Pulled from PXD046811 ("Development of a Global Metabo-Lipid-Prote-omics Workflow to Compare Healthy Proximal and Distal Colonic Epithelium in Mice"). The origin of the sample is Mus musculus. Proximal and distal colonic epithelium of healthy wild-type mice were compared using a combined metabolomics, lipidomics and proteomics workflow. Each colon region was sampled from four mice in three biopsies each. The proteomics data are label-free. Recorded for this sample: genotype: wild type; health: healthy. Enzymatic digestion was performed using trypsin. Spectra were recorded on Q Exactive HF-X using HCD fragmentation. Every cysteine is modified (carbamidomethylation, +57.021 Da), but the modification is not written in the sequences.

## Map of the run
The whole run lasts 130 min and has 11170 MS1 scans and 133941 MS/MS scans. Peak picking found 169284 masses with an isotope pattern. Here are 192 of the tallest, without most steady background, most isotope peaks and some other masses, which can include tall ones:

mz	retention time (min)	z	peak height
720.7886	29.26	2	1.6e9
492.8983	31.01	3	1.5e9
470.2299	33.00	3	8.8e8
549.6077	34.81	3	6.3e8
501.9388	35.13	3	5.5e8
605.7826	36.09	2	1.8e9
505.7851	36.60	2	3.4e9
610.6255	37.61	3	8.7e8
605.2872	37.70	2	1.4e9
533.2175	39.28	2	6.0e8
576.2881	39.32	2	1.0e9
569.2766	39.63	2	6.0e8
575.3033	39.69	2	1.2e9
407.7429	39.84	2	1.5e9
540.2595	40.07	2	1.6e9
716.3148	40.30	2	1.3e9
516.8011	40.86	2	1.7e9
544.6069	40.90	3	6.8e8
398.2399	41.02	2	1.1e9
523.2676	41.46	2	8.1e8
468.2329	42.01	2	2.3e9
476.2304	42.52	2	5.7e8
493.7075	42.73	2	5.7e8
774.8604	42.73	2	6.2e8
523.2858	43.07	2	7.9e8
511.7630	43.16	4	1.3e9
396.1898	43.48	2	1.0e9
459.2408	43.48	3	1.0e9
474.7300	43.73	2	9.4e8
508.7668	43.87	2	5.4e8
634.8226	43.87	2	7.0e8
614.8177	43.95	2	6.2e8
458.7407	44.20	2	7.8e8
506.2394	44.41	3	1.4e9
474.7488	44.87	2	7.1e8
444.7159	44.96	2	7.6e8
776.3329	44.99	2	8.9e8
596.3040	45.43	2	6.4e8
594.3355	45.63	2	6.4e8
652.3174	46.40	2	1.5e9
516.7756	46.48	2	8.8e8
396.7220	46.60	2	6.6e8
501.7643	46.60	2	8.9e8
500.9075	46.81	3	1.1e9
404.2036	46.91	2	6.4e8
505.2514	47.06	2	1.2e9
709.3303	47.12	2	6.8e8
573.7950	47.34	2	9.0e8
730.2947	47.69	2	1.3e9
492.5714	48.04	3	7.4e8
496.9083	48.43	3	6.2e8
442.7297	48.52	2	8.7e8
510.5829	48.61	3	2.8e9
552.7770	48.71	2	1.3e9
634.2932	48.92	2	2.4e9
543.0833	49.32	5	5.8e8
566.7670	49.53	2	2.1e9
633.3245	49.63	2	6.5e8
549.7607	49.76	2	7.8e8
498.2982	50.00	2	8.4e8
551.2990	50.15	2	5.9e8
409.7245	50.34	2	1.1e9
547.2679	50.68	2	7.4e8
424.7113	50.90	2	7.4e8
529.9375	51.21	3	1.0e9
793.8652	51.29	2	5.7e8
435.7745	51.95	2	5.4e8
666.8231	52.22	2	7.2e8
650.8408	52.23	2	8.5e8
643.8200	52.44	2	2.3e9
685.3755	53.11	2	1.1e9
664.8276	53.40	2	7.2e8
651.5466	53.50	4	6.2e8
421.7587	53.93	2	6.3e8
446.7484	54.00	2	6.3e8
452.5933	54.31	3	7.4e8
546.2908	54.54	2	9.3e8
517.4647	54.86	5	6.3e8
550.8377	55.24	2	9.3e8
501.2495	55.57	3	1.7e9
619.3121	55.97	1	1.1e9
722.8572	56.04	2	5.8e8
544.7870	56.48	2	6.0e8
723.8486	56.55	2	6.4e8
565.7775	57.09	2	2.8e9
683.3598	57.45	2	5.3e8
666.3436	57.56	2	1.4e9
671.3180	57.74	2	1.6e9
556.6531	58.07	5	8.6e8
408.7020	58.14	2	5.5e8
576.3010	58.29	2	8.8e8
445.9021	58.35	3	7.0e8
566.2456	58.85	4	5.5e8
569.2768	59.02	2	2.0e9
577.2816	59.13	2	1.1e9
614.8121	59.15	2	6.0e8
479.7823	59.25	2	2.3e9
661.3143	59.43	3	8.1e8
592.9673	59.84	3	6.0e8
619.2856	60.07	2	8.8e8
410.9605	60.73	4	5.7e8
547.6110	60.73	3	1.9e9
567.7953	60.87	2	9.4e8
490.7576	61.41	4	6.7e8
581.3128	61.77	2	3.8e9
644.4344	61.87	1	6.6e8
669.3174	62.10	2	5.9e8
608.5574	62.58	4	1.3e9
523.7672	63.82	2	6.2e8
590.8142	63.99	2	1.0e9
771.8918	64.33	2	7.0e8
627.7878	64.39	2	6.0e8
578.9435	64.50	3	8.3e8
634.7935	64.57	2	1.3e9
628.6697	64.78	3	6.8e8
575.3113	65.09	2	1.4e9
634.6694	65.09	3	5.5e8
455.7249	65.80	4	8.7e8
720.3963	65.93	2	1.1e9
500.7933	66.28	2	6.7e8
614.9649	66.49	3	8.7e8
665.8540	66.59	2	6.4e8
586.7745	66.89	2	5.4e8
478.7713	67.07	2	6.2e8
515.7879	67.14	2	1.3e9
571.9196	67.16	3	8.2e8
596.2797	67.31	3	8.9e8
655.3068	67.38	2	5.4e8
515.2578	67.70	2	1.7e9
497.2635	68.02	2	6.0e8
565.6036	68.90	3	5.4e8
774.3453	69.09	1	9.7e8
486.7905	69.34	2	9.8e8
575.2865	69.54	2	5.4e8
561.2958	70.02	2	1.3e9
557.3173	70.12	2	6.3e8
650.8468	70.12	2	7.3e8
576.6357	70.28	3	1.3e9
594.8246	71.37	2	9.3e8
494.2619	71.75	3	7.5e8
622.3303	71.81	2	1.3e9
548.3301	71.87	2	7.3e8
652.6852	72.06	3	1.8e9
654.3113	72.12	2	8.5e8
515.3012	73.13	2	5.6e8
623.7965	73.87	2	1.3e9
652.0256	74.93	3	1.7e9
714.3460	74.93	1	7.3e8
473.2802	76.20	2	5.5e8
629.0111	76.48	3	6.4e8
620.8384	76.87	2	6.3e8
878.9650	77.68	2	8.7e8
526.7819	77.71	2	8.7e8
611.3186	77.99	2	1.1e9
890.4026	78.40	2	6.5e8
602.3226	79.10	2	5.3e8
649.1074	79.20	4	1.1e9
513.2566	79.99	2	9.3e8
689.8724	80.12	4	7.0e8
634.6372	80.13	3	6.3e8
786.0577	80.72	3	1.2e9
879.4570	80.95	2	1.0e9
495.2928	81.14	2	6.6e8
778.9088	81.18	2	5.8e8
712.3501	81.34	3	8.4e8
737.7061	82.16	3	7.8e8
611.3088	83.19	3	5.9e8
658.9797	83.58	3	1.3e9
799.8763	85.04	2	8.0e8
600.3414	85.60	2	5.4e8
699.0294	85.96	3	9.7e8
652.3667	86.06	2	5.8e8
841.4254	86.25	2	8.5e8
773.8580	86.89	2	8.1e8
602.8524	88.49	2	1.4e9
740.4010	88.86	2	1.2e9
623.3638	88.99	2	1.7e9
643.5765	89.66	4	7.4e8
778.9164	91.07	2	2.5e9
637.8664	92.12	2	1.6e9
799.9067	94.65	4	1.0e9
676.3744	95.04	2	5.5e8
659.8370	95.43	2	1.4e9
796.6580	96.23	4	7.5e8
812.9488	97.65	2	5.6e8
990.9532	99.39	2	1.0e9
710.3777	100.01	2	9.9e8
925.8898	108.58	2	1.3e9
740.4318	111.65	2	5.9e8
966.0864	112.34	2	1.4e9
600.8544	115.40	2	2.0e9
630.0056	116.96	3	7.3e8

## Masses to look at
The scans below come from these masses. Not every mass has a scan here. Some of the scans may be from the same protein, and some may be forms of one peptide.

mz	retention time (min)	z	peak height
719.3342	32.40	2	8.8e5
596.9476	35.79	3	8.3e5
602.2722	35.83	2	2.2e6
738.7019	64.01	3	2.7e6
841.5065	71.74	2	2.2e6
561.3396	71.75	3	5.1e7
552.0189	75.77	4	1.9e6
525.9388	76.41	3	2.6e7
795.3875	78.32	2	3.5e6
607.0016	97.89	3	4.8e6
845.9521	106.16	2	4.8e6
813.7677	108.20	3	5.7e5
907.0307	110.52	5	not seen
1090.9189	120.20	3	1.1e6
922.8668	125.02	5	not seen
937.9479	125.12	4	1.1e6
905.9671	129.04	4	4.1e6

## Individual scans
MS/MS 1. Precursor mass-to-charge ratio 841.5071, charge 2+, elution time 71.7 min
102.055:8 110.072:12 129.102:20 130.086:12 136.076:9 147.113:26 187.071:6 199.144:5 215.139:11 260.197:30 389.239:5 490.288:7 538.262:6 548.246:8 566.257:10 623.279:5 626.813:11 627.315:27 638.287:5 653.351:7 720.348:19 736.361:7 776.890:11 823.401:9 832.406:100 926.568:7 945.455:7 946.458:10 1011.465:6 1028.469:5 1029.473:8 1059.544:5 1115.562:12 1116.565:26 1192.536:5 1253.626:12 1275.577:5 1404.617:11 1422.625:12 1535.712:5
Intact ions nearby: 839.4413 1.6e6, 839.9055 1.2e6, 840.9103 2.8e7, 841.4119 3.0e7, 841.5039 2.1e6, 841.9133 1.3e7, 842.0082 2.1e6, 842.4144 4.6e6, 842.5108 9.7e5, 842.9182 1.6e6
Peak identities: y1 +K (147.113), y9 (926.568), b2 +VV (199.144), y1-H2O (129.102), y1-NH3 (130.086)
Best hit: VVIMGAGKPAAVVLQTK
How sure: 60%
Other contenders: none
Apparently also in the isolation window: ELGEHGLYEYTELK [z=2] - y2 (260.197), y3 (389.239), y4 (490.288), b5 (566.257), b6 (623.279), y5 (653.351), b7 (736.361), y7 (945.455), b9 (1028.469), y9 (1115.562)

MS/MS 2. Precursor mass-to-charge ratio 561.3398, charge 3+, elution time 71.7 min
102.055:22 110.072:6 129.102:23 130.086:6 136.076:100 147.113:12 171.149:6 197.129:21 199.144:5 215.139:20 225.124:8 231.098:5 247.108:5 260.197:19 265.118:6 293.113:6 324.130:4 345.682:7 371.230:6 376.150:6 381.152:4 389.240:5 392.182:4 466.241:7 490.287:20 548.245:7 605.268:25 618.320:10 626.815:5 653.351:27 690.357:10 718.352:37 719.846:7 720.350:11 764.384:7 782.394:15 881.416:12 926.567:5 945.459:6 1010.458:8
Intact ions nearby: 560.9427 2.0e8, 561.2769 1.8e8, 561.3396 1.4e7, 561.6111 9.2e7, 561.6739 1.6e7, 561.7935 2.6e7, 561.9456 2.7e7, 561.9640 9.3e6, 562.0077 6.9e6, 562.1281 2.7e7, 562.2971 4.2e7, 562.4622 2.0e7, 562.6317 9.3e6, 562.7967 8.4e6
Peak identities: y1 +K (147.113), y9 (926.567), b2 +VV (199.144), y1-H2O (129.102), y1-NH3 (130.086), y7-NH3^2 (371.230), a2 (171.149)
Best hit: VVIMGAGKPAAVVLQTK
How sure: 60%
Other contenders: none

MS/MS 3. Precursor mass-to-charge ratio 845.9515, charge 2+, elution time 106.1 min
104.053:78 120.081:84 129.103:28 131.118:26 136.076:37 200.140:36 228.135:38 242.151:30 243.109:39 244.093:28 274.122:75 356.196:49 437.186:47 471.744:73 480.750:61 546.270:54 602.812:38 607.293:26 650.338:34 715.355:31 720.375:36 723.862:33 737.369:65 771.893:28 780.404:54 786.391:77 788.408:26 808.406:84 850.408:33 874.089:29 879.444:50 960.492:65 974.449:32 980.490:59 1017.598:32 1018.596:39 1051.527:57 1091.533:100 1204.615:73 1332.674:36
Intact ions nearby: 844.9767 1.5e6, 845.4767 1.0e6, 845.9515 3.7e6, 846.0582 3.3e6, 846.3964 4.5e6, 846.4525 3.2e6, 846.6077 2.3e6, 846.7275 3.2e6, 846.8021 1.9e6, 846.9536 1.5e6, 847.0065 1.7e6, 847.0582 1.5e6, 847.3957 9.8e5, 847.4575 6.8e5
Peak identities: b7 (788.408), b9 +TA (960.492), b9^2 (480.750), b10 +M (1091.533), b10^2 (546.270), b11 +L (1204.615), b11^2 (602.812), b12 +Q (1332.674), b13^2 +N (723.862), b14^2 +L (780.404), b9-H2O^2 (471.744), b13-NH3^2 (715.355), b14-NH3^2 (771.893), int NL-CO (200.140), int NL (228.135), int LQ (242.151), int QN (243.109), int LQN (356.196), M immonium (104.053), Y immonium (136.076)
Best hit: QARPTYATAMLQNLL
How sure: 99%
Other contenders: none

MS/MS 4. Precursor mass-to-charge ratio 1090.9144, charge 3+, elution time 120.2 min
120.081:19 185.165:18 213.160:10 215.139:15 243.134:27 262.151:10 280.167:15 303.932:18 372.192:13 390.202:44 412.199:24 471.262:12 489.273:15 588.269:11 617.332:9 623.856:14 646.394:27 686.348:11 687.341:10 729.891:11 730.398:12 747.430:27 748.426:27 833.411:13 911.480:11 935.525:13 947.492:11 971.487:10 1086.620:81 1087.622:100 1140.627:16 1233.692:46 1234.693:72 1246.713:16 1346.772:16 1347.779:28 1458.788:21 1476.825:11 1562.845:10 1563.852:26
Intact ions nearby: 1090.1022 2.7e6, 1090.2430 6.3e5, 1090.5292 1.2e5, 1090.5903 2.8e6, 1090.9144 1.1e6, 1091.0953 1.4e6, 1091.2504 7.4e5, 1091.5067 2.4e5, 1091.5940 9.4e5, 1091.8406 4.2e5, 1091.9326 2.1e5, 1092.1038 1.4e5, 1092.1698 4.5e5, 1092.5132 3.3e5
Peak identities: y11 (1246.713), y11^2 (623.856), y13 +PD (1458.788), y13^2 (729.891), y20^2 (1140.627), b2 +LV (213.160), b10-H2O (971.487), a2 (185.165), F immonium (120.081), y13^2 M+1 (730.398)
Best hit: LVGSTADMTLPWQPVTLPDPEGFLTDKLVK at M+2
How sure: 60%
Other contenders: none

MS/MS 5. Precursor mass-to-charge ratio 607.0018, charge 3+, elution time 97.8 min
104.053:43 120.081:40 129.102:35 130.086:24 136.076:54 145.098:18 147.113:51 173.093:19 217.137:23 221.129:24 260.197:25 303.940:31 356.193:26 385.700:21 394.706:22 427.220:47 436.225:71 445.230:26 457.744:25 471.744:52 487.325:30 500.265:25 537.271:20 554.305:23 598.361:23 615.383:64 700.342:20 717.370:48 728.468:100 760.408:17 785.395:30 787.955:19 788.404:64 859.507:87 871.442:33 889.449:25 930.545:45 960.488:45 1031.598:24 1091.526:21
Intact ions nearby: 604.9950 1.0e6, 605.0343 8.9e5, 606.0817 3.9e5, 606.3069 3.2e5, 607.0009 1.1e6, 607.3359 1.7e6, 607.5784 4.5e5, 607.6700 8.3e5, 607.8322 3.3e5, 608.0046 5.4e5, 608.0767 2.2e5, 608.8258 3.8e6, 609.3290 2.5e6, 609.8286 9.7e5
Against scan 3, this peptide measures about 128.10 Da heavier. Shared peaks include that scan's b7, b9 and b10.
Peak identities: y1 +K (147.113), y2 +L (260.197), y4 +NL (487.325), y5 +Q (615.383), y6 +L (728.468), y7 +M (859.507), y8 +A (930.545), y9 +T (1031.598), b5 (554.305), b6 +Y (717.370), b7 +A (788.404), b7^2 (394.706), b8 +T (889.449), b8^2 (445.230), b9 +A (960.488), b10 +M (1091.526), y1-H2O (129.102), y1-NH3 (130.086), y5-NH3 (598.361), b6-NH3 (700.342), b7-H2O^2 (385.700), b8-H2O (871.442), b9-H2O^2 (471.744), a7 (760.408), int AT-CO (145.098), int AT (173.093), int LQN (356.193), M immonium (104.053), Y immonium (136.076)
Best hit: QARPTYATAMLQNLLK
How sure: 99%
Other contenders: none

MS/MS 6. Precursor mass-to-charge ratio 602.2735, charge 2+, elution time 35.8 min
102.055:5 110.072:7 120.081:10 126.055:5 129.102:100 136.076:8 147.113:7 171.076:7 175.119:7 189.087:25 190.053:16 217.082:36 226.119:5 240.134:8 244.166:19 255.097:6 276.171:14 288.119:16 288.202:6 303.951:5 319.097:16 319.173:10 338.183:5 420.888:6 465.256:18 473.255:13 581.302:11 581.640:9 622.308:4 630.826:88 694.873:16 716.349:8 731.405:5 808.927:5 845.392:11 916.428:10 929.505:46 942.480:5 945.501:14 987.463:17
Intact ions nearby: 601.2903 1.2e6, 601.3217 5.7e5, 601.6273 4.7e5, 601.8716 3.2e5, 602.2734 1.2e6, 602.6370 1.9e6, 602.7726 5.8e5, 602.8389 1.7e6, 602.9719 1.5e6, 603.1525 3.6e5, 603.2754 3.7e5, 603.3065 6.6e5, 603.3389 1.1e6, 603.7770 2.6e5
Peak identities: y1 +K (147.113), y2 +P (244.166), y6 (716.349), y7 +E (845.392), y8 +A (916.428), y9 +A (987.463), b2 +SE (217.082), b3 +A (288.119), y1-H2O (129.102), a2 (189.087), E immonium (102.055)
Best hit: SEAAEEEDVPK
How sure: 99%
Other contenders: none

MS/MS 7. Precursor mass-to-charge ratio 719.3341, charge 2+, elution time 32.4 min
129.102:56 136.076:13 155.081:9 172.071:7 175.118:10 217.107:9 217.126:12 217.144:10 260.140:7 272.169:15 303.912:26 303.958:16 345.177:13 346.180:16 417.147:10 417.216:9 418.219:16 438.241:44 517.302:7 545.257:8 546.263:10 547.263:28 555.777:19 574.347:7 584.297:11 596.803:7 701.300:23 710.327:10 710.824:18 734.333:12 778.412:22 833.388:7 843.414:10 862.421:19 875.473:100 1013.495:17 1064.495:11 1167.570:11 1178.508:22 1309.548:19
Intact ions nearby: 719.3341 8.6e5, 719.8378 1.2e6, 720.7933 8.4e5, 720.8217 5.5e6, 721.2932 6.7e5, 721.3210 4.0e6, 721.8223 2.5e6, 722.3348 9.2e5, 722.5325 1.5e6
Peak identities: y1 +R (175.118), y4 +LTQ (517.302), y7 +SEE (862.421), y9 +SD (1064.495), y10 +N (1178.508), y11 +M (1309.548), b2 +KM (260.140), precursor-H2O^2 (710.327), precursor-NH3^2 (710.824)
Best hit: KMNSDSEELTQR
How sure: 99%
Other contenders: none

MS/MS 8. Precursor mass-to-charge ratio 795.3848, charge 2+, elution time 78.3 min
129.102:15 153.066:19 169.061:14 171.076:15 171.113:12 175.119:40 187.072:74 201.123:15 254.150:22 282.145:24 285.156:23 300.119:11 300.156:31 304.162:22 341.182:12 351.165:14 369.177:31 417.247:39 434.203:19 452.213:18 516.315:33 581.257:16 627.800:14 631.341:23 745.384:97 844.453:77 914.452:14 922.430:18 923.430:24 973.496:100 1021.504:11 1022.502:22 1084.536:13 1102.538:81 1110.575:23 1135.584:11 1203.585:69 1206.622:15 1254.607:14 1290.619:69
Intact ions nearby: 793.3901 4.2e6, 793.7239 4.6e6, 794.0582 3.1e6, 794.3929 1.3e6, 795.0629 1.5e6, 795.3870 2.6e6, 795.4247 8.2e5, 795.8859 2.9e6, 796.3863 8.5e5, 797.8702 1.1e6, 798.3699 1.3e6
Peak identities: y1 +R (175.119), y2 +E (304.162), y3 +L (417.247), y4 +V (516.315), y5 +D (631.341), y6 +N (745.384), y7 +V (844.453), y8 +E (973.496), y9 +E (1102.538), y10 +T (1203.585), y11 +S (1290.619), b2 +EG (187.072), b3 +L (300.156), y9-H2O (1084.536), b2-H2O (169.061), b3-H2O (282.145), b4-H2O (369.177), int GL (171.113), int LS (201.123)
Best hit: EGLSTEEVNDVLER
How sure: 99%
Other contenders: none

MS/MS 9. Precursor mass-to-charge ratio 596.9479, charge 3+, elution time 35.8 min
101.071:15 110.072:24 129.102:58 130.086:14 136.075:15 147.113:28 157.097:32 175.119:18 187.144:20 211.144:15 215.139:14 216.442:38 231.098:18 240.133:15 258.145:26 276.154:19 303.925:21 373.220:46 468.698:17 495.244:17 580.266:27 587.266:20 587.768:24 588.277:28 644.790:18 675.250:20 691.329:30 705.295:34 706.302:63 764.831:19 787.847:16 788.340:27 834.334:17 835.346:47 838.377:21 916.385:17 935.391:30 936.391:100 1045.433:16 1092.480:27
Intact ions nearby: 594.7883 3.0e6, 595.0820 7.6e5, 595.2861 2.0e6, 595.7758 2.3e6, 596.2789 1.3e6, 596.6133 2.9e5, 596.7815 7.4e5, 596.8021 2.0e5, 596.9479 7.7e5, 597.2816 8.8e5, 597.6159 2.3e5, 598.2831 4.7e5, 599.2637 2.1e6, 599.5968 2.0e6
Peak identities: y1 +K (147.113), y8 (936.391), y8^2 (468.698), y14^2 (787.847), y15^2 +T (838.377), b2 +IT (215.139), y1-H2O (129.102), y1-NH3 (130.086), a2 (187.144), H immonium (110.072)
Best hit: ITGTEHLTESENDNTK
How sure: 80%
Other contenders: none

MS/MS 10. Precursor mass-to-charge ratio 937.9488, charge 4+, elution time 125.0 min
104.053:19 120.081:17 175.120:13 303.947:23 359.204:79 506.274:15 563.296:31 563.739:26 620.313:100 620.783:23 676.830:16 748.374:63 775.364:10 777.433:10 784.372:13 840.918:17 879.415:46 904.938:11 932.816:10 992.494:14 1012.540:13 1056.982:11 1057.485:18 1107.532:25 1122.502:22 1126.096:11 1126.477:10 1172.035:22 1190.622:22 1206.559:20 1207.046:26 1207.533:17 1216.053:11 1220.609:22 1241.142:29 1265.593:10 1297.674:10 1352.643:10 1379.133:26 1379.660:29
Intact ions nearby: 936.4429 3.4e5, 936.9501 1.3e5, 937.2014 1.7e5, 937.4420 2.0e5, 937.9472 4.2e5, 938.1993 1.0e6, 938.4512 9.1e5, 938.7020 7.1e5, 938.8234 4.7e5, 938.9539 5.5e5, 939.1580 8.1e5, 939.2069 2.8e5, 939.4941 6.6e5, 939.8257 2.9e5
Peak identities: y1 +R (175.120), y3 +PS (359.204), y4 +F (506.274), y5 +G (563.296), y6 +G (620.313), y7 +Q (748.374), y8 +M (879.415), y9 +L (992.494), y10 +D (1107.532), y11 +L (1220.609), y33^3 (1206.559), b10 (1126.477), b10^2 (563.739), b12 +IL (1352.643), b12^2 (676.830), b14^2 +SQ (784.372), b15^2 +L (840.918), b16^2 +Q (904.938), b19^2 +CSG (1056.982), b20^2 +M (1122.502), b21^2 +V (1172.035), b25^2 (1379.133), b14-H2O^2 (775.364), b22-NH3^2 (1207.046), M immonium (104.053), F immonium (120.081), b19^2 M+1 (1057.485)
Best hit: MTSHHFEGAQILSQLQCSGMVSVLDLMQGGFPSR
How sure: 99%
Other contenders: none

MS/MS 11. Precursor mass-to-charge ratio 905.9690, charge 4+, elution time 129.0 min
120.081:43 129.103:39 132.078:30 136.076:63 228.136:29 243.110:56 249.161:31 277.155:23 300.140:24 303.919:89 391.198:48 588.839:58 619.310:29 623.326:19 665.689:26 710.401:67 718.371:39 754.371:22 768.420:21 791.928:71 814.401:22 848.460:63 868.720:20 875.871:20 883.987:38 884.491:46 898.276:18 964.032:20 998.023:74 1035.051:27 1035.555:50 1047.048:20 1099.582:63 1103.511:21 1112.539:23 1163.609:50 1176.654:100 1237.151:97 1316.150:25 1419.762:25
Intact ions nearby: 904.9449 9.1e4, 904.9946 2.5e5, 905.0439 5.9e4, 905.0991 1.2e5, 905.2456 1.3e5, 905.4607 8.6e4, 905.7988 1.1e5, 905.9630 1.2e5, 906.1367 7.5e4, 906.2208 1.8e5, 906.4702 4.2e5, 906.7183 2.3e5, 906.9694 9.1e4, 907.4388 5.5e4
Peak identities: y6 (754.371), y10 (1176.654), y10^2 (588.839), y13 +GSV (1419.762), y13^2 (710.401), y14^2 +Y (791.928), y15^2 +L (848.460), y16^2 +A (883.987), y18^2 +PM (998.023), y18^3 (665.689), b2 +LY (277.155), b3 +N (391.198), b5 +LD (619.310), b6 +V (718.371), a2 (249.161), int NL (228.136), F immonium (120.081), Y immonium (136.076), y16^2 M+1 (884.491)
Best hit: LYNLDVFQYELNNPMALYGSVPVLLAHSFHR
How sure: 90%
Other contenders: none

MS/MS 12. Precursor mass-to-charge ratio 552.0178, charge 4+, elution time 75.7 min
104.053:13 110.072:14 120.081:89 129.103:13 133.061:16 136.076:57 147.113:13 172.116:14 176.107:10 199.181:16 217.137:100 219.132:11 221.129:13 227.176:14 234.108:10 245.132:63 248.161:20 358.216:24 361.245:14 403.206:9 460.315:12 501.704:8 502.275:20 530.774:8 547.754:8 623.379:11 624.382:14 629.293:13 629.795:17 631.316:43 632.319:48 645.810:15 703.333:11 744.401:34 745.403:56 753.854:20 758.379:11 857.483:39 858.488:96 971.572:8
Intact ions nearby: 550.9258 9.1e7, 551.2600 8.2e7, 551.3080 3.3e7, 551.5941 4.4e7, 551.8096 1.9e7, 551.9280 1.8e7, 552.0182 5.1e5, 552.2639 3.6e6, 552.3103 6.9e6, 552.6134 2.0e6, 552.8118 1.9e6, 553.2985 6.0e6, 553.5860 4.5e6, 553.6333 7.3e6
Peak identities: y9^2 (530.774), precursor-NH3^4 (547.754), H immonium (110.072), F immonium (120.081)
Best hit: QTWHVSCFVCVACGKPIR
How sure: 60%
Other contenders: none
Apparently also in the isolation window: MILLEVNNR [z=2] - b2 (245.132), b3 (358.216), y3 (403.206), y4 (502.275), y5 (631.316), y6 (744.401), y7 (857.483)

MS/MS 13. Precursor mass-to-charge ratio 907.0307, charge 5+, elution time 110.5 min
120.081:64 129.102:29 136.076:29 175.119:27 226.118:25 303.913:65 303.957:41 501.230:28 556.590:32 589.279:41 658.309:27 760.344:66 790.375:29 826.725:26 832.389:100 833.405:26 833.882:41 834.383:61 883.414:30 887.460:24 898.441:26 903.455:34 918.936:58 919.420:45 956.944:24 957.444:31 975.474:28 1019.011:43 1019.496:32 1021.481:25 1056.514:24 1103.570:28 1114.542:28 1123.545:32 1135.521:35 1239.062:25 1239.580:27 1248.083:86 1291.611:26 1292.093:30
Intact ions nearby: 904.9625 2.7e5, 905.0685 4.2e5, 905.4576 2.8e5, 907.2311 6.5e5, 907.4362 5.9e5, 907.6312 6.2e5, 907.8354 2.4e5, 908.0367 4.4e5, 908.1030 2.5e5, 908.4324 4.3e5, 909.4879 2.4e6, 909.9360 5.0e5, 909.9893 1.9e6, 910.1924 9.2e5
Peak identities: y1 +R (175.119), y16^2 (956.944), y20^2 (1135.521), y22^2 +PQ (1248.083), y22^3 (832.389), y23^2 +S (1291.611), b13^2 (760.344), b14^2 +F (833.882), b15^2 +V (883.414), b15^3 (589.279), b16^2 +A (918.936), b17^2 +L (975.474), y15-H2O^2 (919.420), y22-H2O^2 (1239.062), y22-NH3^2 (1239.580), int PQ (226.118), F immonium (120.081), Y immonium (136.076), b14^2 M+1 (834.383), y16^2 M+1 (957.444)
Best hit: RSSDCMKDDPITLFVALSPQGTAQGELFLDDGHTFNYQTR
How sure: 90%
Other contenders: none

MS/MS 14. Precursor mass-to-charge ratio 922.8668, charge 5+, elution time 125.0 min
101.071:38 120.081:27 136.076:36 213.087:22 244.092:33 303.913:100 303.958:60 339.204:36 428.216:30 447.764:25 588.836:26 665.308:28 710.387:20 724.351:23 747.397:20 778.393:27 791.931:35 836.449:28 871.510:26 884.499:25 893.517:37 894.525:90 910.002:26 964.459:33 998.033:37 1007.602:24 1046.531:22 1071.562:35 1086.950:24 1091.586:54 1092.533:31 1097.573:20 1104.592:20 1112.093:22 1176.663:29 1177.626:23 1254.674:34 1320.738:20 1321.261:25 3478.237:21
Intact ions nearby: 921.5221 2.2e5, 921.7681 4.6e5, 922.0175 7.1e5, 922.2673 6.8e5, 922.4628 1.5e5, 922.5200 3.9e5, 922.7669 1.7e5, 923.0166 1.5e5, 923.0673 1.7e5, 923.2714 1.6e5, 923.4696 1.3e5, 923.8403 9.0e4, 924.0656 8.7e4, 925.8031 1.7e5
Peak identities: y10 (1176.663), y10^2 (588.836), y13^2 +GSV (710.387), y14^2 +Y (791.931), y18^2 (998.033), y20^2 +NN (1112.093), y19-NH3^2 (1046.531), Q immonium (101.071), F immonium (120.081), Y immonium (136.076)
Best hit: VTEGGEPYRLYNLDVFQYELNNPMALYGSVPVLLAHSFHR at M+1
How sure: 50%
Other contenders: none

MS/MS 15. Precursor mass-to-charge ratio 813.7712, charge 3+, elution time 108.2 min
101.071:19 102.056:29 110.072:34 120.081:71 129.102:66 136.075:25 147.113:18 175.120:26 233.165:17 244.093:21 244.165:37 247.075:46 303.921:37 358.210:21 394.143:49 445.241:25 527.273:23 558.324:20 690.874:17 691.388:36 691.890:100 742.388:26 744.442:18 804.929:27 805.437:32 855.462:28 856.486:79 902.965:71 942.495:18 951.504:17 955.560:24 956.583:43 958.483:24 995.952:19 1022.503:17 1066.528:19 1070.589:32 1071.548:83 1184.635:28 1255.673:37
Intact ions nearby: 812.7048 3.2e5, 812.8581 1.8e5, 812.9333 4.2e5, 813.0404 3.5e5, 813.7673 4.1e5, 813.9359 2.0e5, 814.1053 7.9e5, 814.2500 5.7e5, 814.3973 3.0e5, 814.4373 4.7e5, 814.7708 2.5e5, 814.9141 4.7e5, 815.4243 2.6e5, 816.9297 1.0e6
Peak identities: y1 +K (147.113), y2 +P (244.165), y3 +N (358.210), y4 +S (445.241), y5 +L (558.324), y8 +GQL (856.486), y9 +V (955.560), y10 +D (1070.589), y12 +GQ (1255.673), b6 (742.388), b7 +L (855.462), b8 +S (942.495), b9 +E (1071.548), b10 +I (1184.635), y1-H2O (129.102), b9-H2O^2 (527.273), Q immonium (101.071), E immonium (102.056)
Best hit: RQTLDQLSEIGQDVGQLLSNPK
How sure: 90%
Other contenders: none

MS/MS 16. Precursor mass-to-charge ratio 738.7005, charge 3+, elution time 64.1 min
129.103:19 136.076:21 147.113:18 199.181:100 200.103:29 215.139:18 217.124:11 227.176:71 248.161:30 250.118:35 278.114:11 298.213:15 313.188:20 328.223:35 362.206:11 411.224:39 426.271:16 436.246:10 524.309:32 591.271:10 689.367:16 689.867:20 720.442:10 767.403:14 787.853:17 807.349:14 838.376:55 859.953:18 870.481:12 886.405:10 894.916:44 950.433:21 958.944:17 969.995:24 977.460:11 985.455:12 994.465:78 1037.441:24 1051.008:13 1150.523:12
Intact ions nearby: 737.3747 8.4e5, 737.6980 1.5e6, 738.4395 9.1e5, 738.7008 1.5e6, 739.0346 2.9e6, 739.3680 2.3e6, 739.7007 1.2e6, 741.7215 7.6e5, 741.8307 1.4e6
Peak identities: y1 +K (147.113), y2 +T (248.161), y3 +N (362.206), y5 +ND (591.271), y7 +SE (807.349), y9 +TE (1037.441), y10 +L (1150.523), y14^2 (787.853), y15^2 +T (838.376), y16^2 +I (894.916), y17^2 +Q (958.944), y18^2 +A (994.465), y19^2 +L (1051.008), b2 +IL (227.176), b3 +A (298.213), b4 +Q (426.271), y1-H2O (129.103), y16-NH3^2 (886.405), y17-NH3^2 (950.433), y18-H2O^2 (985.455), a2 (199.181), int AQ (200.103), int IT (215.139), int LAQ (313.188)
Best hit: ILAQITGTEHLTESENDNTK
How sure: 99%
Other contenders: none

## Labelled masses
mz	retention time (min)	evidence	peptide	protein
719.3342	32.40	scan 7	KMNSDSEELTQR	Utrn
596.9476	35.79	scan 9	ITGTEHLTESENDNTK (uncertain)	Pdlim5, if the peptide is right
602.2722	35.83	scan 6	SEAAEEEDVPK	Mrpl12
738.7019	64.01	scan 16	ILAQITGTEHLTESENDNTK	Pdlim5
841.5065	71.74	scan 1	VVIMGAGKPAAVVLQTK (uncertain)	Ganab, if the peptide is right
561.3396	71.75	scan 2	VVIMGAGKPAAVVLQTK (uncertain)	Ganab, if the peptide is right
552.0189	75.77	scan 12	QTWHVSCFVCVACGKPIR (uncertain)	Pdlim5, if the peptide is right
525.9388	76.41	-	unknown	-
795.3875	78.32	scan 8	EGLSTEEVNDVLER	Utrn
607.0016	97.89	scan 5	QARPTYATAMLQNLLK	Myo6
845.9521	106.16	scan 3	QARPTYATAMLQNLL	Myo6
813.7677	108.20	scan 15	RQTLDQLSEIGQDVGQLLSNPK	Utrn
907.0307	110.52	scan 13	RSSDCMKDDPITLFVALSPQGTAQGELFLDDGHTFNYQTR	Ganab
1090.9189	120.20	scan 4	LVGSTADMTLPWQPVTLPDPEGFLTDKLVK at M+2 (uncertain)	Irf3, if the peptide is right
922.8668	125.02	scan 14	VTEGGEPYRLYNLDVFQYELNNPMALYGSVPVLLAHSFHR at M+1 (uncertain)	Ganab, if the peptide is right
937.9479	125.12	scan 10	MTSHHFEGAQILSQLQCSGMVSVLDLMQGGFPSR	Myo6
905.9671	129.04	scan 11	LYNLDVFQYELNNPMALYGSVPVLLAHSFHR	Ganab

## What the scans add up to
- Scans 3, 5 and 10: 3 peptides of Unconventional myosin-VI (Myo6, Q64331). These scans cover residues 675-708 and 1247-1262 of its 1262 residues.
- Scans 7, 8 and 15: 3 peptides of Utrophin (Utrn, E9Q6R7). These scans cover residues 584-605, 609-620 and 762-775 of its 3430 residues.
- Scans 11 and 13: 2 peptides of Neutral alpha-glucosidase AB (Ganab, Q8BHN3). These scans cover residues 279-309 and 818-857 of its 944 residues. Scans 1, 2 and 14 may belong here too.